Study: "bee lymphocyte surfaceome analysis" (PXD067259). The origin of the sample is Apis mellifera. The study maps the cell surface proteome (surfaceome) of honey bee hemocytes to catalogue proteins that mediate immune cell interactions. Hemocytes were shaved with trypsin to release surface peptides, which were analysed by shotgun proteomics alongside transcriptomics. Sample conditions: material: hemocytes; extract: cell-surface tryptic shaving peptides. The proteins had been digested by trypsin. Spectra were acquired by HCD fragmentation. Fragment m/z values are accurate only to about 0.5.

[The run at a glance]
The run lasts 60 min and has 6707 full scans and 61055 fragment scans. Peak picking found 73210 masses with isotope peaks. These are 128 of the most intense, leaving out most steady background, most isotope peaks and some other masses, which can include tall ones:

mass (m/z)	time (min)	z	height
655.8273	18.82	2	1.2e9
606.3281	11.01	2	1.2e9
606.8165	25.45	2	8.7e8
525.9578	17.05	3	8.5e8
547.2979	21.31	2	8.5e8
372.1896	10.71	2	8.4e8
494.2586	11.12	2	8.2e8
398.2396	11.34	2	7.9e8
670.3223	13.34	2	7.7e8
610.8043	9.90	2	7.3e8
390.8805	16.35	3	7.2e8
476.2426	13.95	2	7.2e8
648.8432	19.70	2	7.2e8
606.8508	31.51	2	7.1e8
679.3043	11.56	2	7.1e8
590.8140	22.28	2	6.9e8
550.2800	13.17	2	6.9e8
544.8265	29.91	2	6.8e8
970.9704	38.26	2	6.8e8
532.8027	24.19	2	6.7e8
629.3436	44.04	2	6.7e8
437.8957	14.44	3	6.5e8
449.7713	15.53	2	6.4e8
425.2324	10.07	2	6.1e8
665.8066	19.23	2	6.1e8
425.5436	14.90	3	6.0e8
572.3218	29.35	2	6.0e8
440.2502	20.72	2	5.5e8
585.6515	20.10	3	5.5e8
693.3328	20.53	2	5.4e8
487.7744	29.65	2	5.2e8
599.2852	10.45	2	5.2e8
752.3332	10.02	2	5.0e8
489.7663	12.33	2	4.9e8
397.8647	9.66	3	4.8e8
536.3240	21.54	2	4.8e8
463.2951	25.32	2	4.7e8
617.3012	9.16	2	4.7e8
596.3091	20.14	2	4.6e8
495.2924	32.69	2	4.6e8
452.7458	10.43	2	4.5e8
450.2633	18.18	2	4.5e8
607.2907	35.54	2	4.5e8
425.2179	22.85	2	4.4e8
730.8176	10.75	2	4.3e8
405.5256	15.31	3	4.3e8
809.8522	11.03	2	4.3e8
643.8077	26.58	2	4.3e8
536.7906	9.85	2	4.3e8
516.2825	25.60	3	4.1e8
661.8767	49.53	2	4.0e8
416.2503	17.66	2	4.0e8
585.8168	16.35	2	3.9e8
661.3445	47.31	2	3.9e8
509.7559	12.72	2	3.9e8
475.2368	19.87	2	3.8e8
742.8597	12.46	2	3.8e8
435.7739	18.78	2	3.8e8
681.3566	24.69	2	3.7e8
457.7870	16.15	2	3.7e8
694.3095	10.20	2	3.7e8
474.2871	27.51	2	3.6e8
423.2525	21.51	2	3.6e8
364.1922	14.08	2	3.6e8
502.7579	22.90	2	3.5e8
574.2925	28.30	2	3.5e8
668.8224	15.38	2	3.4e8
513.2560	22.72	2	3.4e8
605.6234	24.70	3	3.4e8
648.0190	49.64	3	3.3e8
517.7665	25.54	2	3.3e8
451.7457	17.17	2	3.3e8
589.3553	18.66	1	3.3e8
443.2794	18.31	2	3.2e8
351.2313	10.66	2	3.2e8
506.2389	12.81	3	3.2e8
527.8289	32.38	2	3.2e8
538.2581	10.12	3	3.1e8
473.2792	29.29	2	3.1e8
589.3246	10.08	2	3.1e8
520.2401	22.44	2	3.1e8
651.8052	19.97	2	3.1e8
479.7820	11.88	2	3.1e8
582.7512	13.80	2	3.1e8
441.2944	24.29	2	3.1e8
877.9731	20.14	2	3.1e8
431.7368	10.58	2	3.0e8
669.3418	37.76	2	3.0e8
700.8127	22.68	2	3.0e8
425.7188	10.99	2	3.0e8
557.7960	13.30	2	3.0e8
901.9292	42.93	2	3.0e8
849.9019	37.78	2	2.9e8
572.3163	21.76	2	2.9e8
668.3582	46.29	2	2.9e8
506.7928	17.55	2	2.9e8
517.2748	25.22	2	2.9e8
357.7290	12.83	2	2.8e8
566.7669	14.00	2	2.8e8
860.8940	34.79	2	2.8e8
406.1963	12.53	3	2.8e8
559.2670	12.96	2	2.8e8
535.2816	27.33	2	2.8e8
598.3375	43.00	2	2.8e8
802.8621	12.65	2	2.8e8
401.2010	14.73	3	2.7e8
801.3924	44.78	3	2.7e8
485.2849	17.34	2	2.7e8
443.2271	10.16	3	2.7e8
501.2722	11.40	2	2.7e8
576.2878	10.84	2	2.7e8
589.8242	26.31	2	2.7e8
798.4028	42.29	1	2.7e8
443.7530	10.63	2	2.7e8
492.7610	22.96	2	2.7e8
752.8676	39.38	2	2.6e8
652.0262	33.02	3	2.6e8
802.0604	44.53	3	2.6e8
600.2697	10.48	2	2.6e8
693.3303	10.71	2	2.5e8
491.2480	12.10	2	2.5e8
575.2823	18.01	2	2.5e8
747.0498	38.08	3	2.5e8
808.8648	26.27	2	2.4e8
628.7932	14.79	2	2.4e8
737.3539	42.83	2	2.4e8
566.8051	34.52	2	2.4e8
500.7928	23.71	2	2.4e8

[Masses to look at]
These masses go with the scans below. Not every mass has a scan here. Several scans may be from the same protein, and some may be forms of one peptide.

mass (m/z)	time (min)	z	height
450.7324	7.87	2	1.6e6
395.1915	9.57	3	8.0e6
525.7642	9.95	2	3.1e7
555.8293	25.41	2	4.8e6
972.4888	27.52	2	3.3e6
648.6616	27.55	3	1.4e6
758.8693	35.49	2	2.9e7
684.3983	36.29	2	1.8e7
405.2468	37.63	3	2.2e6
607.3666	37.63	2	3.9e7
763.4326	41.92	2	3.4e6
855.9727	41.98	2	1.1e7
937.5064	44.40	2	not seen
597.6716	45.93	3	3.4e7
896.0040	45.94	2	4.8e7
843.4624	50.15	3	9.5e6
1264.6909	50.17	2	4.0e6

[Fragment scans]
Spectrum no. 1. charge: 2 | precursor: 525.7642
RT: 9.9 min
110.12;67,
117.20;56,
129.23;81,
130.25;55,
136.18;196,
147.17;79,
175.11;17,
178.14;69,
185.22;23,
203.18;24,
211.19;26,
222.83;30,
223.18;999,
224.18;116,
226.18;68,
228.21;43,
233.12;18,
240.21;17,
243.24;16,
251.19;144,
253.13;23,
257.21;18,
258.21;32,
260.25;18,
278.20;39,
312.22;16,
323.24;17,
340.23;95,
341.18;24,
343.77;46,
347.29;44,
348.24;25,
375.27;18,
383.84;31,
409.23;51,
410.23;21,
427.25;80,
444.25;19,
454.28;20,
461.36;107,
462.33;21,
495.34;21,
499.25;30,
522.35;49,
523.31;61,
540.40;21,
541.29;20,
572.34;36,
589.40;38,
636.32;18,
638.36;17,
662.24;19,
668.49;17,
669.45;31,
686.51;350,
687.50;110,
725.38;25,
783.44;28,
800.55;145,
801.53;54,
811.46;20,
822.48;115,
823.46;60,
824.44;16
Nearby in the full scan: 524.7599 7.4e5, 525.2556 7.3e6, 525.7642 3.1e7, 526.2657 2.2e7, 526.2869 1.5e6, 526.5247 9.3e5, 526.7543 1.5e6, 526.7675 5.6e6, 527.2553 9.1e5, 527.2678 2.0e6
Suggested sequence: SYNPQNSIK
Conf.: 99%
Source protein: Dolichyl-diphosphooligosaccharide--protein glycosyltransferase 48 kDa subunit (552051, A0A7M7IM62)
Annotated peaks:
110.12;67 (?),
117.20;56 (?),
129.23;81 (y1-H2O),
130.25;55 (?),
136.18;196 (imm. Y),
147.17;79 (y1),
175.11;17 (?),
178.14;69 (?),
185.22;23 (?),
203.18;24 (?),
211.19;26 (?),
222.83;30 (?),
223.18;999 (a2),
224.18;116 (?),
226.18;68 (?),
228.21;43 (?),
233.12;18 (?),
240.21;17 (?),
243.24;16 (?),
251.19;144 (b2),
253.13;23 (?),
257.21;18 (?),
258.21;32 (?),
260.25;18 (y2),
278.20;39 (?),
312.22;16 (?),
323.24;17 (?),
340.23;95 (?),
341.18;24 (?),
343.77;46 (y6++),
347.29;44 (?),
348.24;25 (?),
375.27;18 (?),
383.84;31 (?),
409.23;51 (?),
410.23;21 (?),
427.25;80 (?),
444.25;19 (?),
454.28;20 (?),
461.36;107 (y4),
462.33;21 (?),
495.34;21 (?),
499.25;30 (?),
522.35;49 (?),
523.31;61 (?),
540.40;21 (?),
541.29;20 (?),
572.34;36 (?),
589.40;38 (y5),
636.32;18 (?),
638.36;17 (?),
662.24;19 (?),
668.49;17 (?),
669.45;31 (y6-NH3),
686.51;350 (y6),
687.50;110 (y6 M+1),
725.38;25 (?),
783.44;28 (y7-NH3),
800.55;145 (y7),
801.53;54 (y7 M+1),
811.46;20 (?),
822.48;115 (?),
823.46;60 (?),
824.44;16 (?)

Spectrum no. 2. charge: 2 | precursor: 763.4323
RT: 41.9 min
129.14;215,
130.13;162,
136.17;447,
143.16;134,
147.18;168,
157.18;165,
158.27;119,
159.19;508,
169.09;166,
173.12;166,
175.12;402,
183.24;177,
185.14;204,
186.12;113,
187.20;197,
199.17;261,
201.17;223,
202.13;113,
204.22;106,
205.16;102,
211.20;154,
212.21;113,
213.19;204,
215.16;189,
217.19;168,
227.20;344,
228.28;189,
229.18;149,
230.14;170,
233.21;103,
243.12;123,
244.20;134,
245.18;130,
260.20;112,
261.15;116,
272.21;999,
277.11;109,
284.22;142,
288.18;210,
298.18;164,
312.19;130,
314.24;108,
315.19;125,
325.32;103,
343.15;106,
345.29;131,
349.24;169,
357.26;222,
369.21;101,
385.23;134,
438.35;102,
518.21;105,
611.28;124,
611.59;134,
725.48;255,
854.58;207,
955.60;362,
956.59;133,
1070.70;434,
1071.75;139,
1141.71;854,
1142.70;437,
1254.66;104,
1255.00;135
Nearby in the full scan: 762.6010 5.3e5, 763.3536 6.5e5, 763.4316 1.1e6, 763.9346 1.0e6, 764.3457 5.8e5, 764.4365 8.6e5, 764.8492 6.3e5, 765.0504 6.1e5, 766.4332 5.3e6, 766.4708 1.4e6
Suggested sequence: TGLIADTENPLILR
Conf.: 99%
Source protein: Dolichyl-diphosphooligosaccharide--protein glycosyltransferase 48 kDa subunit (552051, A0A7M7IM62)
Annotated peaks:
129.14;215 (?),
130.13;162 (?),
136.17;447 (?),
143.16;134 (?),
147.18;168 (?),
157.18;165 (y1-H2O),
158.27;119 (?),
159.19;508 (b2),
169.09;166 (?),
173.12;166 (?),
175.12;402 (y1),
183.24;177 (?),
185.14;204 (?),
186.12;113 (?),
187.20;197 (?),
199.17;261 (?),
201.17;223 (?),
202.13;113 (?),
204.22;106 (?),
205.16;102 (?),
211.20;154 (?),
212.21;113 (?),
213.19;204 (?),
215.16;189 (?),
217.19;168 (?),
227.20;344 (?),
228.28;189 (?),
229.18;149 (?),
230.14;170 (?),
233.21;103 (?),
243.12;123 (?),
244.20;134 (a3),
245.18;130 (?),
260.20;112 (?),
261.15;116 (?),
272.21;999 (b3),
277.11;109 (?),
284.22;142 (?),
288.18;210 (y2),
298.18;164 (?),
312.19;130 (?),
314.24;108 (?),
315.19;125 (?),
325.32;103 (?),
343.15;106 (?),
345.29;131 (?),
349.24;169 (?),
357.26;222 (a4),
369.21;101 (?),
385.23;134 (b4),
438.35;102 (b5-H2O),
518.21;105 (?),
611.28;124 (?),
611.59;134 (y5),
725.48;255 (y6),
854.58;207 (y7),
955.60;362 (y8),
956.59;133 (y8 M+1),
1070.70;434 (y9),
1071.75;139 (y9 M+1),
1141.71;854 (y10),
1142.70;437 (y10 M+1),
1254.66;104 (y11),
1255.00;135 (?)

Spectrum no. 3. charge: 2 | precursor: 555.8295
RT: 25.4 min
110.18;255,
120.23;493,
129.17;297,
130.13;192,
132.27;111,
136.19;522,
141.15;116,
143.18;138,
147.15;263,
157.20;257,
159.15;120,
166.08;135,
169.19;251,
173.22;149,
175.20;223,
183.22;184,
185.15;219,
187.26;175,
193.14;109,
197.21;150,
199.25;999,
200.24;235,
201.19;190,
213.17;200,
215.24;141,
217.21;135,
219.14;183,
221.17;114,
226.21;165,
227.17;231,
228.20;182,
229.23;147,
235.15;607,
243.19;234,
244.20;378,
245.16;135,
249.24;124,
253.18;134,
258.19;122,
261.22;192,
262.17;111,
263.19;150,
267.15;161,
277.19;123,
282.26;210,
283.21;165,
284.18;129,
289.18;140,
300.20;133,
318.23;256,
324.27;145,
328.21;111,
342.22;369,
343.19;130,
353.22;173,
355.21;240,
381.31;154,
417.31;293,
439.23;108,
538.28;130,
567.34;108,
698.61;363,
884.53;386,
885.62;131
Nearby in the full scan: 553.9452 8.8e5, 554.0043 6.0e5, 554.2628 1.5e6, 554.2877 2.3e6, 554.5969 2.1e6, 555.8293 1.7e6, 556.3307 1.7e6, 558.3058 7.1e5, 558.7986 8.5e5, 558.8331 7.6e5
Suggested sequence: LIDAPAIVGNK
Conf.: 99%
Source protein: Dolichyl-diphosphooligosaccharide--protein glycosyltransferase 48 kDa subunit (552051, A0A7M7IM62)
Annotated peaks:
110.18;255 (?),
120.23;493 (?),
129.17;297 (y1-H2O),
130.13;192 (?),
132.27;111 (?),
136.19;522 (?),
141.15;116 (?),
143.18;138 (?),
147.15;263 (y1),
157.20;257 (?),
159.15;120 (?),
166.08;135 (?),
169.19;251 (?),
173.22;149 (?),
175.20;223 (?),
183.22;184 (?),
185.15;219 (?),
187.26;175 (?),
193.14;109 (?),
197.21;150 (?),
199.25;999 (a2),
200.24;235 (?),
201.19;190 (?),
213.17;200 (?),
215.24;141 (?),
217.21;135 (?),
219.14;183 (?),
221.17;114 (?),
226.21;165 (?),
227.17;231 (b2),
228.20;182 (?),
229.23;147 (?),
235.15;607 (?),
243.19;234 (y2-H2O),
244.20;378 (y2-NH3),
245.16;135 (?),
249.24;124 (?),
253.18;134 (?),
258.19;122 (?),
261.22;192 (y2),
262.17;111 (?),
263.19;150 (?),
267.15;161 (?),
277.19;123 (?),
282.26;210 (?),
283.21;165 (?),
284.18;129 (?),
289.18;140 (?),
300.20;133 (y3-H2O),
318.23;256 (y3),
324.27;145 (b3-H2O),
328.21;111 (?),
342.22;369 (b3),
343.19;130 (?),
353.22;173 (?),
355.21;240 (?),
381.31;154 (?),
417.31;293 (y4),
439.23;108 (?),
538.28;130 (?),
567.34;108 (?),
698.61;363 (y7),
884.53;386 (y9),
885.62;131 (y9 M+1)

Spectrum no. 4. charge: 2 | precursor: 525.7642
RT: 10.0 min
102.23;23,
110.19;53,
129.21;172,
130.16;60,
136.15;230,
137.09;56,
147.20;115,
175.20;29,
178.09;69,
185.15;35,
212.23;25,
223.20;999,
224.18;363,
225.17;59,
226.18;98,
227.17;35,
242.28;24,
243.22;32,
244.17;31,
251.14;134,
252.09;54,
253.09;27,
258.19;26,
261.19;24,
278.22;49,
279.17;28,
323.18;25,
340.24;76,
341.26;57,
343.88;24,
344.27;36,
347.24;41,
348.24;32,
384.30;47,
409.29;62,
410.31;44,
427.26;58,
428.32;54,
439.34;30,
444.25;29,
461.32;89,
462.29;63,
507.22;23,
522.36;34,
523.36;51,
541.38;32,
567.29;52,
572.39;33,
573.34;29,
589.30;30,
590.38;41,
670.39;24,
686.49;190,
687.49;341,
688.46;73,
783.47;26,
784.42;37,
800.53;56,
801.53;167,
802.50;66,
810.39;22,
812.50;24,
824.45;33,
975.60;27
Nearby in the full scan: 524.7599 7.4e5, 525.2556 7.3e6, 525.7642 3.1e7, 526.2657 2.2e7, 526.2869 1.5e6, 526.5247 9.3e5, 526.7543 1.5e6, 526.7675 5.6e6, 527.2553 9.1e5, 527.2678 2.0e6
The same precursor as scan 1 and at about the same time. Recurring here: that scan's b2, y1, y4, y6 and y7.
Suggested sequence: SYNPQNSIK
Conf.: 99%
Source protein: Dolichyl-diphosphooligosaccharide--protein glycosyltransferase 48 kDa subunit (552051, A0A7M7IM62)
Annotated peaks:
102.23;23 (?),
110.19;53 (?),
129.21;172 (y1-H2O),
130.16;60 (?),
136.15;230 (imm. Y),
137.09;56 (?),
147.20;115 (y1),
175.20;29 (?),
178.09;69 (?),
185.15;35 (?),
212.23;25 (?),
223.20;999 (a2),
224.18;363 (?),
225.17;59 (?),
226.18;98 (?),
227.17;35 (?),
242.28;24 (y2-H2O),
243.22;32 (y2-NH3),
244.17;31 (?),
251.14;134 (b2),
252.09;54 (?),
253.09;27 (?),
258.19;26 (?),
261.19;24 (?),
278.22;49 (?),
279.17;28 (?),
323.18;25 (?),
340.24;76 (?),
341.26;57 (?),
343.88;24 (?),
344.27;36 (?),
347.24;41 (?),
348.24;32 (?),
384.30;47 (?),
409.29;62 (?),
410.31;44 (?),
427.26;58 (?),
428.32;54 (?),
439.34;30 (?),
444.25;29 (?),
461.32;89 (y4),
462.29;63 (b4),
507.22;23 (?),
522.36;34 (?),
523.36;51 (?),
541.38;32 (?),
567.29;52 (?),
572.39;33 (?),
573.34;29 (?),
589.30;30 (?),
590.38;41 (b5),
670.39;24 (?),
686.49;190 (y6),
687.49;341 (?),
688.46;73 (?),
783.47;26 (y7-NH3),
784.42;37 (?),
800.53;56 (y7),
801.53;167 (?),
802.50;66 (?),
810.39;22 (?),
812.50;24 (?),
824.45;33 (?),
975.60;27 (?)

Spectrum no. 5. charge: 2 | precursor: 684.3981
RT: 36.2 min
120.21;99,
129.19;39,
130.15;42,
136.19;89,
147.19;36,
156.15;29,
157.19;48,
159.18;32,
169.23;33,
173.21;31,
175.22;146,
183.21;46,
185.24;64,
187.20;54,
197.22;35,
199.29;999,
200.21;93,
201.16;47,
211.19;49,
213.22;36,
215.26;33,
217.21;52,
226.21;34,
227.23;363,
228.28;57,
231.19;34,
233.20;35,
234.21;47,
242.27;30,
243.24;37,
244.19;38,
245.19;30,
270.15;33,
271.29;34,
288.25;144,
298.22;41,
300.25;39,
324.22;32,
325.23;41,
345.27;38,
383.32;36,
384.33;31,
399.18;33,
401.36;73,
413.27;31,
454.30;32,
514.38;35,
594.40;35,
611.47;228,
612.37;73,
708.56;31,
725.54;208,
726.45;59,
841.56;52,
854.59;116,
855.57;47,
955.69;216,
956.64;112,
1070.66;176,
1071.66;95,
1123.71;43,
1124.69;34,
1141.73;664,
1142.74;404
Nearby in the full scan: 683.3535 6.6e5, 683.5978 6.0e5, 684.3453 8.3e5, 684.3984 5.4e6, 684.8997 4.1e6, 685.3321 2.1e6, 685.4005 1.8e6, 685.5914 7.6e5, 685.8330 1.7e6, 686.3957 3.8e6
Relative to scan 2, the neutral mass is about 158.07 Da lighter. Recurring here: scan 2's y1, y2, y5, y6, y7, y8, y9 and y10. Moved by the same mass: scan 2's b4 to 227.23 (b2 here).
Suggested sequence: LIADTENPLILR
Conf.: 99%
Source protein: Dolichyl-diphosphooligosaccharide--protein glycosyltransferase 48 kDa subunit (552051, A0A7M7IM62)
Annotated peaks:
120.21;99 (?),
129.19;39 (?),
130.15;42 (?),
136.19;89 (?),
147.19;36 (?),
156.15;29 (?),
157.19;48 (y1-H2O),
159.18;32 (?),
169.23;33 (?),
173.21;31 (?),
175.22;146 (y1),
183.21;46 (?),
185.24;64 (?),
187.20;54 (?),
197.22;35 (?),
199.29;999 (a2),
200.21;93 (?),
201.16;47 (?),
211.19;49 (?),
213.22;36 (?),
215.26;33 (?),
217.21;52 (?),
226.21;34 (?),
227.23;363 (b2),
228.28;57 (?),
231.19;34 (?),
233.20;35 (?),
234.21;47 (?),
242.27;30 (?),
243.24;37 (?),
244.19;38 (?),
245.19;30 (?),
270.15;33 (?),
271.29;34 (y2-NH3),
288.25;144 (y2),
298.22;41 (b3),
300.25;39 (?),
324.22;32 (?),
325.23;41 (?),
345.27;38 (?),
383.32;36 (y3-H2O),
384.33;31 (?),
399.18;33 (?),
401.36;73 (y3),
413.27;31 (b4),
454.30;32 (?),
514.38;35 (?),
594.40;35 (y5-NH3),
611.47;228 (y5),
612.37;73 (y5 M+1),
708.56;31 (y6-NH3),
725.54;208 (y6),
726.45;59 (y6 M+1),
841.56;52 (?),
854.59;116 (y7),
855.57;47 (y7 M+1),
955.69;216 (y8),
956.64;112 (y8 M+1),
1070.66;176 (y9),
1071.66;95 (y9 M+1),
1123.71;43 (y10-H2O),
1124.69;34 (?),
1141.73;664 (y10),
1142.74;404 (y10 M+1)

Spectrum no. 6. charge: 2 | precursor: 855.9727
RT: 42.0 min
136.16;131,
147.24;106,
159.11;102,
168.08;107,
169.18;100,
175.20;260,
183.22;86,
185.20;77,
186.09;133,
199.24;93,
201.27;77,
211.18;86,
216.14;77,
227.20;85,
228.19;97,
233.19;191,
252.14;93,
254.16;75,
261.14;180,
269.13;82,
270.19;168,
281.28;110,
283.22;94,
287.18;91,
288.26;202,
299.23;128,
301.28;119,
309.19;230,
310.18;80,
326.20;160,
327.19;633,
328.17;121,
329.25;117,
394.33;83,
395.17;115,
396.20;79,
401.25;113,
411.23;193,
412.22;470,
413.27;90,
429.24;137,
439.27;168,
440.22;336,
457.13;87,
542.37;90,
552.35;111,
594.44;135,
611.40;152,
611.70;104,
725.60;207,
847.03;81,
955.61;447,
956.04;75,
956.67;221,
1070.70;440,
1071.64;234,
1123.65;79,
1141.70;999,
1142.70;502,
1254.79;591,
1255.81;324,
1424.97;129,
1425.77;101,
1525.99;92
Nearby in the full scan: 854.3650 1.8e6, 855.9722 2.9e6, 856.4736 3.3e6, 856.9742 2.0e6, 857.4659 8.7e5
Compared with scan 2, this peptide measures about 185.08 Da heavier. Shared peaks include that scan's y1, y2, y5, y6, y8, y9, y10 and y11.
Suggested sequence: QGTGLIADTENPLILR
Conf.: 99%
Source protein: Dolichyl-diphosphooligosaccharide--protein glycosyltransferase 48 kDa subunit (552051, A0A7M7IM62)
Annotated peaks:
136.16;131 (?),
147.24;106 (?),
159.11;102 (?),
168.08;107 (b2-H2O),
169.18;100 (?),
175.20;260 (y1),
183.22;86 (?),
185.20;77 (?),
186.09;133 (b2),
199.24;93 (?),
201.27;77 (?),
211.18;86 (?),
216.14;77 (?),
227.20;85 (?),
228.19;97 (?),
233.19;191 (?),
252.14;93 (?),
254.16;75 (?),
261.14;180 (?),
269.13;82 (b3-H2O),
270.19;168 (b3-NH3),
281.28;110 (?),
283.22;94 (?),
287.18;91 (b3),
288.26;202 (y2),
299.23;128 (?),
301.28;119 (?),
309.19;230 (?),
310.18;80 (?),
326.20;160 (b4-H2O),
327.19;633 (b4-NH3),
328.17;121 (?),
329.25;117 (?),
394.33;83 (?),
395.17;115 (?),
396.20;79 (?),
401.25;113 (y3),
411.23;193 (?),
412.22;470 (?),
413.27;90 (?),
429.24;137 (a5),
439.27;168 (b5-H2O),
440.22;336 (b5-NH3),
457.13;87 (?),
542.37;90 (a6),
552.35;111 (b6-H2O),
594.44;135 (y5-NH3),
611.40;152 (y5),
611.70;104 (?),
725.60;207 (y6),
847.03;81 (p-H2O++),
955.61;447 (y8),
956.04;75 (?),
956.67;221 (?),
1070.70;440 (y9),
1071.64;234 (y9 M+1),
1123.65;79 (y10-H2O),
1141.70;999 (y10),
1142.70;502 (y10 M+1),
1254.79;591 (y11),
1255.81;324 (y11 M+1),
1424.97;129 (y13),
1425.77;101 (?),
1525.99;92 (y14)

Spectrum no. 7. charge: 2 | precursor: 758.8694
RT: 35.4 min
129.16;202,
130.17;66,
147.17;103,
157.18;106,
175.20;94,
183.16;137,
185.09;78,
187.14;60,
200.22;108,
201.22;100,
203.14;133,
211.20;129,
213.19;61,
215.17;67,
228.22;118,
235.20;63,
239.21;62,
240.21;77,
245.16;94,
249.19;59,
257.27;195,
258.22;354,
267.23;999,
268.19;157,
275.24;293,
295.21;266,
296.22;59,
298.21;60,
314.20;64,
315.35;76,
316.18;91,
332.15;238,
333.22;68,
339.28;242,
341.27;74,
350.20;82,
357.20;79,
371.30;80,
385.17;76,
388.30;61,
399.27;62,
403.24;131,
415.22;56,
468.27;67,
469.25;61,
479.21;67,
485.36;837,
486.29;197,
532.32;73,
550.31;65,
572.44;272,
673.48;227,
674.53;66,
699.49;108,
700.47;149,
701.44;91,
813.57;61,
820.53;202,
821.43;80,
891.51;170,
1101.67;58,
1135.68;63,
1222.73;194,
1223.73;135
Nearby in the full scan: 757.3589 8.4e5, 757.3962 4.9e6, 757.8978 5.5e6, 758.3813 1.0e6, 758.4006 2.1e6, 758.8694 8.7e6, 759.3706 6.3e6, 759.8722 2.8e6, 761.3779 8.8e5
Suggested sequence: FFSDEAFTSPIQK
Conf.: 99%
Source protein: Dolichyl-diphosphooligosaccharide--protein glycosyltransferase 48 kDa subunit (552051, A0A7M7IM62)
Annotated peaks:
129.16;202 (y1-H2O),
130.17;66 (?),
147.17;103 (y1),
157.18;106 (?),
175.20;94 (?),
183.16;137 (?),
185.09;78 (?),
187.14;60 (?),
200.22;108 (?),
201.22;100 (?),
203.14;133 (?),
211.20;129 (?),
213.19;61 (?),
215.17;67 (?),
228.22;118 (?),
235.20;63 (?),
239.21;62 (?),
240.21;77 (?),
245.16;94 (?),
249.19;59 (?),
257.27;195 (y2-H2O),
258.22;354 (y2-NH3),
267.23;999 (a2),
268.19;157 (?),
275.24;293 (y2),
295.21;266 (b2),
296.22;59 (?),
298.21;60 (?),
314.20;64 (?),
315.35;76 (?),
316.18;91 (?),
332.15;238 (?),
333.22;68 (?),
339.28;242 (?),
341.27;74 (?),
350.20;82 (?),
357.20;79 (?),
371.30;80 (y3-NH3),
385.17;76 (?),
388.30;61 (y3),
399.27;62 (?),
403.24;131 (?),
415.22;56 (?),
468.27;67 (y4-NH3),
469.25;61 (?),
479.21;67 (b4-H2O),
485.36;837 (y4),
486.29;197 (y4 M+1),
532.32;73 (?),
550.31;65 (?),
572.44;272 (y5),
673.48;227 (y6),
674.53;66 (y6 M+1),
699.49;108 (?),
700.47;149 (?),
701.44;91 (?),
813.57;61 (?),
820.53;202 (y7),
821.43;80 (y7 M+1),
891.51;170 (y8),
1101.67;58 (?),
1135.68;63 (y10),
1222.73;194 (y11),
1223.73;135 (y11 M+1)

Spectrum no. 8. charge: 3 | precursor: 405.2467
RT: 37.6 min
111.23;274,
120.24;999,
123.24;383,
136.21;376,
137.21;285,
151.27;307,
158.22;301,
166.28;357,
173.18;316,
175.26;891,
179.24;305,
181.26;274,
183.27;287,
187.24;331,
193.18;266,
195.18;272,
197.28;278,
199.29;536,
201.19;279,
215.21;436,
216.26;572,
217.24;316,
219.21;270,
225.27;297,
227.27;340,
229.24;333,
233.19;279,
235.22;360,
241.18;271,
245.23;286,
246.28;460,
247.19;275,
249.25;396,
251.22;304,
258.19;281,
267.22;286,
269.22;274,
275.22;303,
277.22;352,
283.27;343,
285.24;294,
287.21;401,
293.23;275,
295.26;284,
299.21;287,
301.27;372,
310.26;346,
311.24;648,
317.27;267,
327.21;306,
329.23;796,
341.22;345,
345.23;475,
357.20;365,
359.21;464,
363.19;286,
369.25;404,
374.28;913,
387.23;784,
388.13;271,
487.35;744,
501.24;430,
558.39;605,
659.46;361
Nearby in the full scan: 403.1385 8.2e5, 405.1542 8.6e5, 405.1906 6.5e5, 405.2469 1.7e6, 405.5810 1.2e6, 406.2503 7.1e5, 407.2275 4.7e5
Suggested sequence: NTLLITALQAR
Conf.: 99%
Source protein: Dolichyl-diphosphooligosaccharide--protein glycosyltransferase 48 kDa subunit (552051, A0A7M7IM62)
Annotated peaks:
111.23;274 (?),
120.24;999 (?),
123.24;383 (?),
136.21;376 (?),
137.21;285 (?),
151.27;307 (?),
158.22;301 (?),
166.28;357 (?),
173.18;316 (?),
175.26;891 (y1),
179.24;305 (?),
181.26;274 (?),
183.27;287 (?),
187.24;331 (?),
193.18;266 (?),
195.18;272 (?),
197.28;278 (?),
199.29;536 (?),
201.19;279 (?),
215.21;436 (?),
216.26;572 (b2),
217.24;316 (?),
219.21;270 (?),
225.27;297 (?),
227.27;340 (?),
229.24;333 (?),
233.19;279 (?),
235.22;360 (?),
241.18;271 (?),
245.23;286 (?),
246.28;460 (y2),
247.19;275 (?),
249.25;396 (?),
251.22;304 (?),
258.19;281 (?),
267.22;286 (?),
269.22;274 (b5-H2O++),
275.22;303 (?),
277.22;352 (?),
283.27;343 (?),
285.24;294 (?),
287.21;401 (?),
293.23;275 (?),
295.26;284 (?),
299.21;287 (?),
301.27;372 (a3),
310.26;346 (?),
311.24;648 (?),
317.27;267 (?),
327.21;306 (?),
329.23;796 (b3),
341.22;345 (?),
345.23;475 (?),
357.20;365 (?),
359.21;464 (?),
363.19;286 (?),
369.25;404 (?),
374.28;913 (y3),
387.23;784 (?),
388.13;271 (?),
487.35;744 (y4),
501.24;430 (?),
558.39;605 (y5),
659.46;361 (y6)

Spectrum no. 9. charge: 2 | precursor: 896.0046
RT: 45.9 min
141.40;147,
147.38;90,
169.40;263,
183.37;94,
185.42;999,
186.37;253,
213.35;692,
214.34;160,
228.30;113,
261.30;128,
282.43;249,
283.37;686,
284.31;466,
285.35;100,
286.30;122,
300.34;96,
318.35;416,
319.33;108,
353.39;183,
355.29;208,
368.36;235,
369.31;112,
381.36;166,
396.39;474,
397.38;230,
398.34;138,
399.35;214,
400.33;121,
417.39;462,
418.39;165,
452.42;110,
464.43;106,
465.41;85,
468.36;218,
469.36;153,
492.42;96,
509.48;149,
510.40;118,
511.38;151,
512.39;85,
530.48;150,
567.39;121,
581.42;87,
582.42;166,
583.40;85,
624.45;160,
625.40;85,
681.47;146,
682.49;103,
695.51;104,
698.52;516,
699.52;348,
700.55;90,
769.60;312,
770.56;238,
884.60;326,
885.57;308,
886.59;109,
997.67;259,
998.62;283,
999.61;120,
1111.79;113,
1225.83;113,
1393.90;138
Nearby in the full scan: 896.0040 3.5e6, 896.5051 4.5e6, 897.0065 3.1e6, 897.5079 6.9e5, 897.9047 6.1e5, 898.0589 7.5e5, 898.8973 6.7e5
Relative to scan 3, this peptide measures about 680.35 Da heavier. Shared peaks include scan 3's y2, y3, y4, y7 and y9.
Suggested sequence: IVADPANLIDAPAIVGNK
Conf.: 99%
Source protein: Dolichyl-diphosphooligosaccharide--protein glycosyltransferase 48 kDa subunit (552051, A0A7M7IM62)
Annotated peaks:
141.40;147 (?),
147.38;90 (?),
169.40;263 (?),
183.37;94 (?),
185.42;999 (a2),
186.37;253 (?),
213.35;692 (b2),
214.34;160 (?),
228.30;113 (?),
261.30;128 (y2),
282.43;249 (?),
283.37;686 (?),
284.31;466 (?),
285.35;100 (?),
286.30;122 (?),
300.34;96 (y3-H2O),
318.35;416 (y3),
319.33;108 (?),
353.39;183 (?),
355.29;208 (?),
368.36;235 (?),
369.31;112 (?),
381.36;166 (b4-H2O),
396.39;474 (?),
397.38;230 (?),
398.34;138 (?),
399.35;214 (b4),
400.33;121 (?),
417.39;462 (y4),
418.39;165 (y4 M+1),
452.42;110 (?),
464.43;106 (?),
465.41;85 (?),
468.36;218 (a5),
469.36;153 (?),
492.42;96 (?),
509.48;149 (?),
510.40;118 (?),
511.38;151 (?),
512.39;85 (?),
530.48;150 (y5),
567.39;121 (b6),
581.42;87 (?),
582.42;166 (?),
583.40;85 (?),
624.45;160 (?),
625.40;85 (?),
681.47;146 (b7),
682.49;103 (?),
695.51;104 (?),
698.52;516 (y7),
699.52;348 (?),
700.55;90 (?),
769.60;312 (y8),
770.56;238 (?),
884.60;326 (y9),
885.57;308 (?),
886.59;109 (?),
997.67;259 (y10),
998.62;283 (?),
999.61;120 (?),
1111.79;113 (?),
1225.83;113 (?),
1393.90;138 (?)

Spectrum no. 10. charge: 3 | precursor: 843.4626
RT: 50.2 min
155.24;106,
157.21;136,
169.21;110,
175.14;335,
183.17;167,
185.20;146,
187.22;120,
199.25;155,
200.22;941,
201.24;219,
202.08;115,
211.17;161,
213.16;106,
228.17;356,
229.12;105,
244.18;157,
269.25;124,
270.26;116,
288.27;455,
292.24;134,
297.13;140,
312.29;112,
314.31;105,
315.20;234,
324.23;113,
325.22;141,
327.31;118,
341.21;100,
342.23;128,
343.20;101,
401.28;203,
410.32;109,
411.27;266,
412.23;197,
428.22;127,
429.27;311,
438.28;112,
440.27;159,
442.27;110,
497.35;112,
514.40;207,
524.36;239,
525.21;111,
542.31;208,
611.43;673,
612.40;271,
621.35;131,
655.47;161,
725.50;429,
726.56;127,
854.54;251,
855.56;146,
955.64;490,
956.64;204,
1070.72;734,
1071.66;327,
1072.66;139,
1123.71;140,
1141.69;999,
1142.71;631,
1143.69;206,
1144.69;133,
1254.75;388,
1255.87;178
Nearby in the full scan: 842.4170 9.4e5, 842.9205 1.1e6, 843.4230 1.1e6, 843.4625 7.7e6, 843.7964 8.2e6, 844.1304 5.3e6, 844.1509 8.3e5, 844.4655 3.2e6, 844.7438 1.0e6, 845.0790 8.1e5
Compared with scan 6, the neutral mass is about 817.44 Da heavier. The peaks in common include scan 6's y2, y3, y5, y6, y8, y9, y10 and y11.
Suggested sequence: NINSLLYQGTGLIADTENPLILR
Conf.: 99%
Source protein: Dolichyl-diphosphooligosaccharide--protein glycosyltransferase 48 kDa subunit (552051, A0A7M7IM62)
Annotated peaks:
155.24;106 (?),
157.21;136 (?),
169.21;110 (?),
175.14;335 (y1),
183.17;167 (?),
185.20;146 (?),
187.22;120 (?),
199.25;155 (?),
200.22;941 (a2),
201.24;219 (?),
202.08;115 (?),
211.17;161 (b2-NH3),
213.16;106 (?),
228.17;356 (b2),
229.12;105 (?),
244.18;157 (?),
269.25;124 (?),
270.26;116 (?),
288.27;455 (y2),
292.24;134 (?),
297.13;140 (?),
312.29;112 (?),
314.31;105 (a3),
315.20;234 (?),
324.23;113 (b3-H2O),
325.22;141 (b3-NH3),
327.31;118 (?),
341.21;100 (?),
342.23;128 (b3),
343.20;101 (?),
401.28;203 (y3),
410.32;109 (?),
411.27;266 (b4-H2O),
412.23;197 (?),
428.22;127 (?),
429.27;311 (b4),
438.28;112 (?),
440.27;159 (?),
442.27;110 (?),
497.35;112 (y4-NH3),
514.40;207 (y4),
524.36;239 (b5-H2O),
525.21;111 (b5-H2O M+1),
542.31;208 (b5),
611.43;673 (y5),
612.40;271 (y5 M+1),
621.35;131 (?),
655.47;161 (b6),
725.50;429 (y6),
726.56;127 (y6 M+1),
854.54;251 (y7),
855.56;146 (y7 M+1),
955.64;490 (y8),
956.64;204 (y8 M+1),
1070.72;734 (y9),
1071.66;327 (y9 M+1),
1072.66;139 (?),
1123.71;140 (?),
1141.69;999 (y10),
1142.71;631 (y10 M+1),
1143.69;206 (?),
1144.69;133 (?),
1254.75;388 (y11),
1255.87;178 (y11 M+1)

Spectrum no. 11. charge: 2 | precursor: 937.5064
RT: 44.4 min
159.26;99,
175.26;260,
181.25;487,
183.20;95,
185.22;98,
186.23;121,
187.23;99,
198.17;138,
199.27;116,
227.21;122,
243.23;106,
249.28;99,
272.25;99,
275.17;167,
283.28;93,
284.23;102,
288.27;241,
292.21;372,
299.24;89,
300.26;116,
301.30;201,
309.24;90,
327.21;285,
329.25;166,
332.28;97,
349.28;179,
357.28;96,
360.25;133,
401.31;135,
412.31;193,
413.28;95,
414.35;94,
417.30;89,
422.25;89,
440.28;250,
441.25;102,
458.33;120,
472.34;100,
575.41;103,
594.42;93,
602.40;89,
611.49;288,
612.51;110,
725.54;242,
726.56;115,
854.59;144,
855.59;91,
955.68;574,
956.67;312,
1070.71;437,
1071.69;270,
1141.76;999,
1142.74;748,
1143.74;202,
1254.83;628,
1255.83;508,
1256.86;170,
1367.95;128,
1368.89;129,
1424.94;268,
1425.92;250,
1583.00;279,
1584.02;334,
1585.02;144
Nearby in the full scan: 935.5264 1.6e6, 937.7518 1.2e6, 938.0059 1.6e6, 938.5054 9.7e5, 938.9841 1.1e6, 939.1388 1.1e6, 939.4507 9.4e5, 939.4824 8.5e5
Relative to scan 6, this peptide measures about 163.07 Da heavier. Shared peaks include that scan's y3, y5, y6, y8, y9, y10, y11 and y13. Moved by the same mass: scan 6's b2 to 349.28 (b3 here).
Suggested sequence: YQGTGLIADTENPLILR
Conf.: 99%
Source protein: Dolichyl-diphosphooligosaccharide--protein glycosyltransferase 48 kDa subunit (552051, A0A7M7IM62)
Annotated peaks:
159.26;99 (?),
175.26;260 (y1),
181.25;487 (?),
183.20;95 (?),
185.22;98 (?),
186.23;121 (?),
187.23;99 (?),
198.17;138 (?),
199.27;116 (?),
227.21;122 (?),
243.23;106 (?),
249.28;99 (?),
272.25;99 (?),
275.17;167 (b2-NH3),
283.28;93 (?),
284.23;102 (?),
288.27;241 (y2),
292.21;372 (b2),
299.24;89 (?),
300.26;116 (?),
301.30;201 (?),
309.24;90 (?),
327.21;285 (?),
329.25;166 (?),
332.28;97 (b3-NH3),
349.28;179 (b3),
357.28;96 (?),
360.25;133 (?),
401.31;135 (y3),
412.31;193 (?),
413.28;95 (?),
414.35;94 (?),
417.30;89 (?),
422.25;89 (a4),
440.28;250 (?),
441.25;102 (?),
458.33;120 (?),
472.34;100 (?),
575.41;103 (?),
594.42;93 (y5-NH3),
602.40;89 (b6-H2O),
611.49;288 (y5),
612.51;110 (y5 M+1),
725.54;242 (y6),
726.56;115 (y6 M+1),
854.59;144 (y7),
855.59;91 (y7 M+1),
955.68;574 (y8),
956.67;312 (y8 M+1),
1070.71;437 (y9),
1071.69;270 (y9 M+1),
1141.76;999 (y10),
1142.74;748 (y10 M+1),
1143.74;202 (?),
1254.83;628 (y11),
1255.83;508 (y11 M+1),
1256.86;170 (?),
1367.95;128 (y12),
1368.89;129 (y12 M+1),
1424.94;268 (y13),
1425.92;250 (y13 M+1),
1583.00;279 (y15),
1584.02;334 (y15 M+1),
1585.02;144 (?)

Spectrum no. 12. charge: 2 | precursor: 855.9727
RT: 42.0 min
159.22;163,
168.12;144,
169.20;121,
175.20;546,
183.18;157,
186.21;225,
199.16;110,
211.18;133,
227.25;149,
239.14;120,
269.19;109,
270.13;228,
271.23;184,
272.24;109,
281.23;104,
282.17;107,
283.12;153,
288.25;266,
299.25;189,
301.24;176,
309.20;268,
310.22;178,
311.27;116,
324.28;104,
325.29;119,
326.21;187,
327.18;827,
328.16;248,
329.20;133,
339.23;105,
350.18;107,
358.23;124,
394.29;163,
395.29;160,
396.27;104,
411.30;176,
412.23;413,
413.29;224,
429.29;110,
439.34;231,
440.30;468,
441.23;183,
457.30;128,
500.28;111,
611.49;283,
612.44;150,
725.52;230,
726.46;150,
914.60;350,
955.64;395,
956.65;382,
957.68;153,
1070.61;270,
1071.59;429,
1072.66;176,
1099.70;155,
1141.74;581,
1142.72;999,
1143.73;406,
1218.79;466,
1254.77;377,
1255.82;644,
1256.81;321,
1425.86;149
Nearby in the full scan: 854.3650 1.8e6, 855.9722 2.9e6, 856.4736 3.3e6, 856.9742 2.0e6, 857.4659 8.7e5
The same precursor as scan 6 and at about the same time. Shared peaks include that scan's y1, y2, y5, y6, y8, y9, y10 and y11.
Suggested sequence: QGTGLIADTENPLILR
Conf.: 99%
Source protein: Dolichyl-diphosphooligosaccharide--protein glycosyltransferase 48 kDa subunit (552051, A0A7M7IM62)
Annotated peaks:
159.22;163 (?),
168.12;144 (b2-H2O),
169.20;121 (?),
175.20;546 (y1),
183.18;157 (?),
186.21;225 (b2),
199.16;110 (?),
211.18;133 (?),
227.25;149 (?),
239.14;120 (?),
269.19;109 (b3-H2O),
270.13;228 (b3-NH3),
271.23;184 (?),
272.24;109 (?),
281.23;104 (?),
282.17;107 (?),
283.12;153 (?),
288.25;266 (y2),
299.25;189 (?),
301.24;176 (?),
309.20;268 (?),
310.22;178 (?),
311.27;116 (?),
324.28;104 (?),
325.29;119 (?),
326.21;187 (b4-H2O),
327.18;827 (b4-NH3),
328.16;248 (?),
329.20;133 (?),
339.23;105 (?),
350.18;107 (?),
358.23;124 (?),
394.29;163 (?),
395.29;160 (?),
396.27;104 (?),
411.30;176 (?),
412.23;413 (?),
413.29;224 (?),
429.29;110 (a5),
439.34;231 (b5-H2O),
440.30;468 (b5-NH3),
441.23;183 (b5-NH3 M+1),
457.30;128 (b5),
500.28;111 (?),
611.49;283 (y5),
612.44;150 (y5 M+1),
725.52;230 (y6),
726.46;150 (?),
914.60;350 (?),
955.64;395 (y8),
956.65;382 (?),
957.68;153 (?),
1070.61;270 (y9),
1071.59;429 (?),
1072.66;176 (?),
1099.70;155 (?),
1141.74;581 (y10),
1142.72;999 (?),
1143.73;406 (?),
1218.79;466 (?),
1254.77;377 (y11),
1255.82;644 (?),
1256.81;321 (?),
1425.86;149 (?)

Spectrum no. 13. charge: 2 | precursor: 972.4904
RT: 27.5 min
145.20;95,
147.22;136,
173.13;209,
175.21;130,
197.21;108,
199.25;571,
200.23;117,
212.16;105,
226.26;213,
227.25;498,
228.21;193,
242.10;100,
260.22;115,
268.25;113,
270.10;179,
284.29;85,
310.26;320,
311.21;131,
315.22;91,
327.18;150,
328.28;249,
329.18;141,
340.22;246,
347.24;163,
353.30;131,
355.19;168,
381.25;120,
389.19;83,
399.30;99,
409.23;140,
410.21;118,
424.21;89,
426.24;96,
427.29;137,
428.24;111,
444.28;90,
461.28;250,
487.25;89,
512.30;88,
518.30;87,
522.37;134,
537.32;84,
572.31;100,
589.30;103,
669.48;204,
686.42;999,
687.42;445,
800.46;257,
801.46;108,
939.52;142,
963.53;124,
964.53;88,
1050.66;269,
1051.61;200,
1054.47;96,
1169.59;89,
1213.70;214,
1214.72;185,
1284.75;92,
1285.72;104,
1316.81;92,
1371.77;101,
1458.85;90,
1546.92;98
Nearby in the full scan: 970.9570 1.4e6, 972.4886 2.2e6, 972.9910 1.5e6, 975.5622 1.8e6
Relative to scan 1, this peptide measures about 893.45 Da heavier. The peaks in common include that scan's y1, y2, y4, y5, y6 and y7.
Suggested sequence: LLTASSSAYSYNPQNSIK
Conf.: 99%
Source protein: Dolichyl-diphosphooligosaccharide--protein glycosyltransferase 48 kDa subunit (552051, A0A7M7IM62)
Annotated peaks:
145.20;95 (?),
147.22;136 (y1),
173.13;209 (?),
175.21;130 (?),
197.21;108 (?),
199.25;571 (a2),
200.23;117 (?),
212.16;105 (?),
226.26;213 (?),
227.25;498 (b2),
228.21;193 (?),
242.10;100 (?),
260.22;115 (y2),
268.25;113 (?),
270.10;179 (?),
284.29;85 (?),
310.26;320 (b3-H2O),
311.21;131 (?),
315.22;91 (?),
327.18;150 (?),
328.28;249 (b3),
329.18;141 (?),
340.22;246 (?),
347.24;163 (y3),
353.30;131 (?),
355.19;168 (?),
381.25;120 (b4-H2O),
389.19;83 (?),
399.30;99 (b4),
409.23;140 (?),
410.21;118 (?),
424.21;89 (?),
426.24;96 (?),
427.29;137 (?),
428.24;111 (?),
444.28;90 (y4-NH3),
461.28;250 (y4),
487.25;89 (?),
512.30;88 (?),
518.30;87 (?),
522.37;134 (?),
537.32;84 (?),
572.31;100 (y5-NH3),
589.30;103 (y5),
669.48;204 (?),
686.42;999 (y6),
687.42;445 (y6 M+1),
800.46;257 (y7),
801.46;108 (y7 M+1),
939.52;142 (?),
963.53;124 (?),
964.53;88 (?),
1050.66;269 (y9),
1051.61;200 (y9 M+1),
1054.47;96 (?),
1169.59;89 (?),
1213.70;214 (y10),
1214.72;185 (y10 M+1),
1284.75;92 (y11),
1285.72;104 (?),
1316.81;92 (?),
1371.77;101 (y12),
1458.85;90 (y13),
1546.92;98 (?)

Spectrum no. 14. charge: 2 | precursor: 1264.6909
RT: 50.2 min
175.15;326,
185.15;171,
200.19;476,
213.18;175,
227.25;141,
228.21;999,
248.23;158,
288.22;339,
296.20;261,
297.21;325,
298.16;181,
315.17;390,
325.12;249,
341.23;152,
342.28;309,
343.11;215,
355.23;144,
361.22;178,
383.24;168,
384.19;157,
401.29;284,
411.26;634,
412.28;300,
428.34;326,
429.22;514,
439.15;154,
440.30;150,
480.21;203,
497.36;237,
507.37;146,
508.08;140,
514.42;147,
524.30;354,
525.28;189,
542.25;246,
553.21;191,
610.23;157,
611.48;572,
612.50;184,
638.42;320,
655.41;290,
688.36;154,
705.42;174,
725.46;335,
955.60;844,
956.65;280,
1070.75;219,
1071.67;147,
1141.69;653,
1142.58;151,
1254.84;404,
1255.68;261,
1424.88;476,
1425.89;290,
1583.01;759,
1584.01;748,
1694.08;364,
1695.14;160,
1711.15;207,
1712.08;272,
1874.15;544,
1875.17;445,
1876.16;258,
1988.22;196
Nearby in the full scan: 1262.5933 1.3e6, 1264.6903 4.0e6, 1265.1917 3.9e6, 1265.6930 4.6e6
Same neutral mass as scan 10, at another charge and at about the same time. Shared peaks include that scan's y2, y4, y5, y6, y8, y9, y10 and y11.
Suggested sequence: NINSLLYQGTGLIADTENPLILR
Conf.: 99%
Source protein: Dolichyl-diphosphooligosaccharide--protein glycosyltransferase 48 kDa subunit (552051, A0A7M7IM62)
Annotated peaks:
175.15;326 (y1),
185.15;171 (?),
200.19;476 (a2),
213.18;175 (?),
227.25;141 (?),
228.21;999 (b2),
248.23;158 (?),
288.22;339 (y2),
296.20;261 (?),
297.21;325 (?),
298.16;181 (?),
315.17;390 (?),
325.12;249 (b3-NH3),
341.23;152 (?),
342.28;309 (b3),
343.11;215 (?),
355.23;144 (?),
361.22;178 (?),
383.24;168 (y3-H2O),
384.19;157 (?),
401.29;284 (y3 or a4),
411.26;634 (b4-H2O),
412.28;300 (?),
428.34;326 (?),
429.22;514 (b4),
439.15;154 (?),
440.30;150 (?),
480.21;203 (?),
497.36;237 (y4-NH3),
507.37;146 (?),
508.08;140 (?),
514.42;147 (y4),
524.30;354 (b5-H2O),
525.28;189 (?),
542.25;246 (b5),
553.21;191 (?),
610.23;157 (?),
611.48;572 (y5),
612.50;184 (y5 M+1),
638.42;320 (b6-NH3),
655.41;290 (b6),
688.36;154 (?),
705.42;174 (?),
725.46;335 (y6),
955.60;844 (y8),
956.65;280 (y8 M+1),
1070.75;219 (y9),
1071.67;147 (y9 M+1),
1141.69;653 (y10),
1142.58;151 (y10 M+1),
1254.84;404 (y11),
1255.68;261 (?),
1424.88;476 (y13),
1425.89;290 (y13 M+1),
1583.01;759 (y15),
1584.01;748 (y15 M+1),
1694.08;364 (?),
1695.14;160 (?),
1711.15;207 (y16),
1712.08;272 (y16 M+1),
1874.15;544 (y17),
1875.17;445 (y17 M+1),
1876.16;258 (?),
1988.22;196 (?)

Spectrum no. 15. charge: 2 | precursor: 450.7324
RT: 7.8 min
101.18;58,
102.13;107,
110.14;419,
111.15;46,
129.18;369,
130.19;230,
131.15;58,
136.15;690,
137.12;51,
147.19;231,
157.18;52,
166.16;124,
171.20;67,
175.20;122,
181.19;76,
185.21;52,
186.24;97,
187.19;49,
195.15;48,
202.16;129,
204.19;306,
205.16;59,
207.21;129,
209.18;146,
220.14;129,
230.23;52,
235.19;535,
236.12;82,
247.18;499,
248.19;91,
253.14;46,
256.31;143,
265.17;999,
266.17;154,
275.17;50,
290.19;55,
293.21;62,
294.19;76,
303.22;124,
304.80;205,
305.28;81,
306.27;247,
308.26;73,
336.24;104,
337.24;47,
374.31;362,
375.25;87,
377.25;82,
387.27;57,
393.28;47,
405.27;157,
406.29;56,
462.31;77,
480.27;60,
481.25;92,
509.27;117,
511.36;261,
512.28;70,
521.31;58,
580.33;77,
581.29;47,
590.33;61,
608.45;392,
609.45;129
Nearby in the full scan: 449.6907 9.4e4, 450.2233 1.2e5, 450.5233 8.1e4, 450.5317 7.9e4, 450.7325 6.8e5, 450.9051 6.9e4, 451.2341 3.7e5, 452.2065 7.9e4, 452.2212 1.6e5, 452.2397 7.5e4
Suggested sequence: EYPHAVGK
Conf.: 99%
Source protein: Dolichyl-diphosphooligosaccharide--protein glycosyltransferase 48 kDa subunit (552051, A0A7M7IM62)
Annotated peaks:
101.18;58 (?),
102.13;107 (a1),
110.14;419 (imm. H),
111.15;46 (?),
129.18;369 (y1-H2O),
130.19;230 (?),
131.15;58 (?),
136.15;690 (imm. Y),
137.12;51 (?),
147.19;231 (y1),
157.18;52 (?),
166.16;124 (?),
171.20;67 (?),
175.20;122 (?),
181.19;76 (?),
185.21;52 (?),
186.24;97 (y2-H2O),
187.19;49 (?),
195.15;48 (?),
202.16;129 (?),
204.19;306 (y2),
205.16;59 (?),
207.21;129 (?),
209.18;146 (?),
220.14;129 (?),
230.23;52 (?),
235.19;535 (?),
236.12;82 (?),
247.18;499 (?),
248.19;91 (?),
253.14;46 (?),
256.31;143 (y5++),
265.17;999 (a2),
266.17;154 (?),
275.17;50 (b2-H2O),
290.19;55 (?),
293.21;62 (b2),
294.19;76 (?),
303.22;124 (y3),
304.80;205 (y6++),
305.28;81 (?),
306.27;247 (?),
308.26;73 (?),
336.24;104 (?),
337.24;47 (?),
374.31;362 (y4),
375.25;87 (y4 M+1),
377.25;82 (?),
387.27;57 (?),
393.28;47 (?),
405.27;157 (?),
406.29;56 (?),
462.31;77 (?),
480.27;60 (?),
481.25;92 (?),
509.27;117 (b4-H2O),
511.36;261 (y5),
512.28;70 (y5 M+1),
521.31;58 (?),
580.33;77 (b5-H2O),
581.29;47 (?),
590.33;61 (?),
608.45;392 (y6),
609.45;129 (y6 M+1)

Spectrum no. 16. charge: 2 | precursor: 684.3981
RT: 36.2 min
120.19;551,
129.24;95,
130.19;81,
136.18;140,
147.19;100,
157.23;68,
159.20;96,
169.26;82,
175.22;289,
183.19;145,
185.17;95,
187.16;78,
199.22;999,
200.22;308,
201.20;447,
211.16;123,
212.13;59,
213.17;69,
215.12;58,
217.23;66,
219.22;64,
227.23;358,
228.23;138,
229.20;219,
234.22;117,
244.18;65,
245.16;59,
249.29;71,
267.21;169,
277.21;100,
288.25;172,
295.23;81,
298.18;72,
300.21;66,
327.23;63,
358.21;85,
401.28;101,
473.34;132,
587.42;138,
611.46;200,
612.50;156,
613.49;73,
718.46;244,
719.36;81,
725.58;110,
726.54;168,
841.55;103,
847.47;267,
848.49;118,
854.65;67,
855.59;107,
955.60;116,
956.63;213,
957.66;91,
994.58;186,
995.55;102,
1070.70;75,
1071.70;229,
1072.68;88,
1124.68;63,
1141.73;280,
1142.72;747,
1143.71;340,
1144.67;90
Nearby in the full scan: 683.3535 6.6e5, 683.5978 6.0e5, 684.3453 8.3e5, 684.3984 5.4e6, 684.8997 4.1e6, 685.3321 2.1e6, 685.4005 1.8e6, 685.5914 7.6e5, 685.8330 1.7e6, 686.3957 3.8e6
The same precursor as scan 5 and at about the same time. Shared peaks include scan 5's y1, y2, y3, y5, y6, y8, y9 and y10.
Suggested sequence: LIADTENPLILR
Conf.: 99%
Source protein: Dolichyl-diphosphooligosaccharide--protein glycosyltransferase 48 kDa subunit (552051, A0A7M7IM62)
Annotated peaks:
120.19;551 (?),
129.24;95 (?),
130.19;81 (?),
136.18;140 (?),
147.19;100 (?),
157.23;68 (y1-H2O),
159.20;96 (?),
169.26;82 (?),
175.22;289 (y1),
183.19;145 (?),
185.17;95 (?),
187.16;78 (?),
199.22;999 (a2),
200.22;308 (?),
201.20;447 (?),
211.16;123 (?),
212.13;59 (?),
213.17;69 (?),
215.12;58 (?),
217.23;66 (?),
219.22;64 (?),
227.23;358 (b2),
228.23;138 (?),
229.20;219 (?),
234.22;117 (?),
244.18;65 (?),
245.16;59 (?),
249.29;71 (?),
267.21;169 (?),
277.21;100 (?),
288.25;172 (y2),
295.23;81 (?),
298.18;72 (b3),
300.21;66 (?),
327.23;63 (?),
358.21;85 (?),
401.28;101 (y3),
473.34;132 (?),
587.42;138 (?),
611.46;200 (y5),
612.50;156 (?),
613.49;73 (?),
718.46;244 (?),
719.36;81 (?),
725.58;110 (y6),
726.54;168 (?),
841.55;103 (?),
847.47;267 (?),
848.49;118 (?),
854.65;67 (?),
855.59;107 (?),
955.60;116 (y8),
956.63;213 (?),
957.66;91 (?),
994.58;186 (?),
995.55;102 (?),
1070.70;75 (y9),
1071.70;229 (?),
1072.68;88 (?),
1124.68;63 (y10-NH3),
1141.73;280 (y10),
1142.72;747 (?),
1143.71;340 (?),
1144.67;90 (?)

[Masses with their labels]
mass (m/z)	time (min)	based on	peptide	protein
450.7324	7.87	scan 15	EYPHAVGK	Dolichyl-diphosphooligosaccharide--protein glycosyltransferase 48 kDa subunit (A0A7M7IM62)
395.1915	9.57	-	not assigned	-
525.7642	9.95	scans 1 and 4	SYNPQNSIK	Dolichyl-diphosphooligosaccharide--protein glycosyltransferase 48 kDa subunit (A0A7M7IM62)
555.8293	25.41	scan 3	LIDAPAIVGNK	Dolichyl-diphosphooligosaccharide--protein glycosyltransferase 48 kDa subunit (A0A7M7IM62)
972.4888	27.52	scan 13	LLTASSSAYSYNPQNSIK	Dolichyl-diphosphooligosaccharide--protein glycosyltransferase 48 kDa subunit (A0A7M7IM62)
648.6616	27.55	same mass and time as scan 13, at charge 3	LLTASSSAYSYNPQNSIK	Dolichyl-diphosphooligosaccharide--protein glycosyltransferase 48 kDa subunit (A0A7M7IM62)
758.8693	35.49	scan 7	FFSDEAFTSPIQK	Dolichyl-diphosphooligosaccharide--protein glycosyltransferase 48 kDa subunit (A0A7M7IM62)
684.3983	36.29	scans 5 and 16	LIADTENPLILR	Dolichyl-diphosphooligosaccharide--protein glycosyltransferase 48 kDa subunit (A0A7M7IM62)
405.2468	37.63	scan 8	NTLLITALQAR	Dolichyl-diphosphooligosaccharide--protein glycosyltransferase 48 kDa subunit (A0A7M7IM62)
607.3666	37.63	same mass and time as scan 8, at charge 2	NTLLITALQAR	Dolichyl-diphosphooligosaccharide--protein glycosyltransferase 48 kDa subunit (A0A7M7IM62)
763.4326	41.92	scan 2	TGLIADTENPLILR	Dolichyl-diphosphooligosaccharide--protein glycosyltransferase 48 kDa subunit (A0A7M7IM62)
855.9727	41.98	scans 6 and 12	QGTGLIADTENPLILR	Dolichyl-diphosphooligosaccharide--protein glycosyltransferase 48 kDa subunit (A0A7M7IM62)
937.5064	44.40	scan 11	YQGTGLIADTENPLILR	Dolichyl-diphosphooligosaccharide--protein glycosyltransferase 48 kDa subunit (A0A7M7IM62)
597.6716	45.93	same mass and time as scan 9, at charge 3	IVADPANLIDAPAIVGNK	Dolichyl-diphosphooligosaccharide--protein glycosyltransferase 48 kDa subunit (A0A7M7IM62)
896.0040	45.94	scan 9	IVADPANLIDAPAIVGNK	Dolichyl-diphosphooligosaccharide--protein glycosyltransferase 48 kDa subunit (A0A7M7IM62)
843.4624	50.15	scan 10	NINSLLYQGTGLIADTENPLILR	Dolichyl-diphosphooligosaccharide--protein glycosyltransferase 48 kDa subunit (A0A7M7IM62)
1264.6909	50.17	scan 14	NINSLLYQGTGLIADTENPLILR	Dolichyl-diphosphooligosaccharide--protein glycosyltransferase 48 kDa subunit (A0A7M7IM62)

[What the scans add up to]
- Scans 1, 2, 3, 4, 5, 6, 7, 8, 9, 10, 11, 12, 13, 14, 15 and 16: 12 peptides of Dolichyl-diphosphooligosaccharide--protein glycosyltransferase 48 kDa subunit (552051, A0A7M7IM62). These scans cover residues 149-226 and 239-251 of its 434 residues.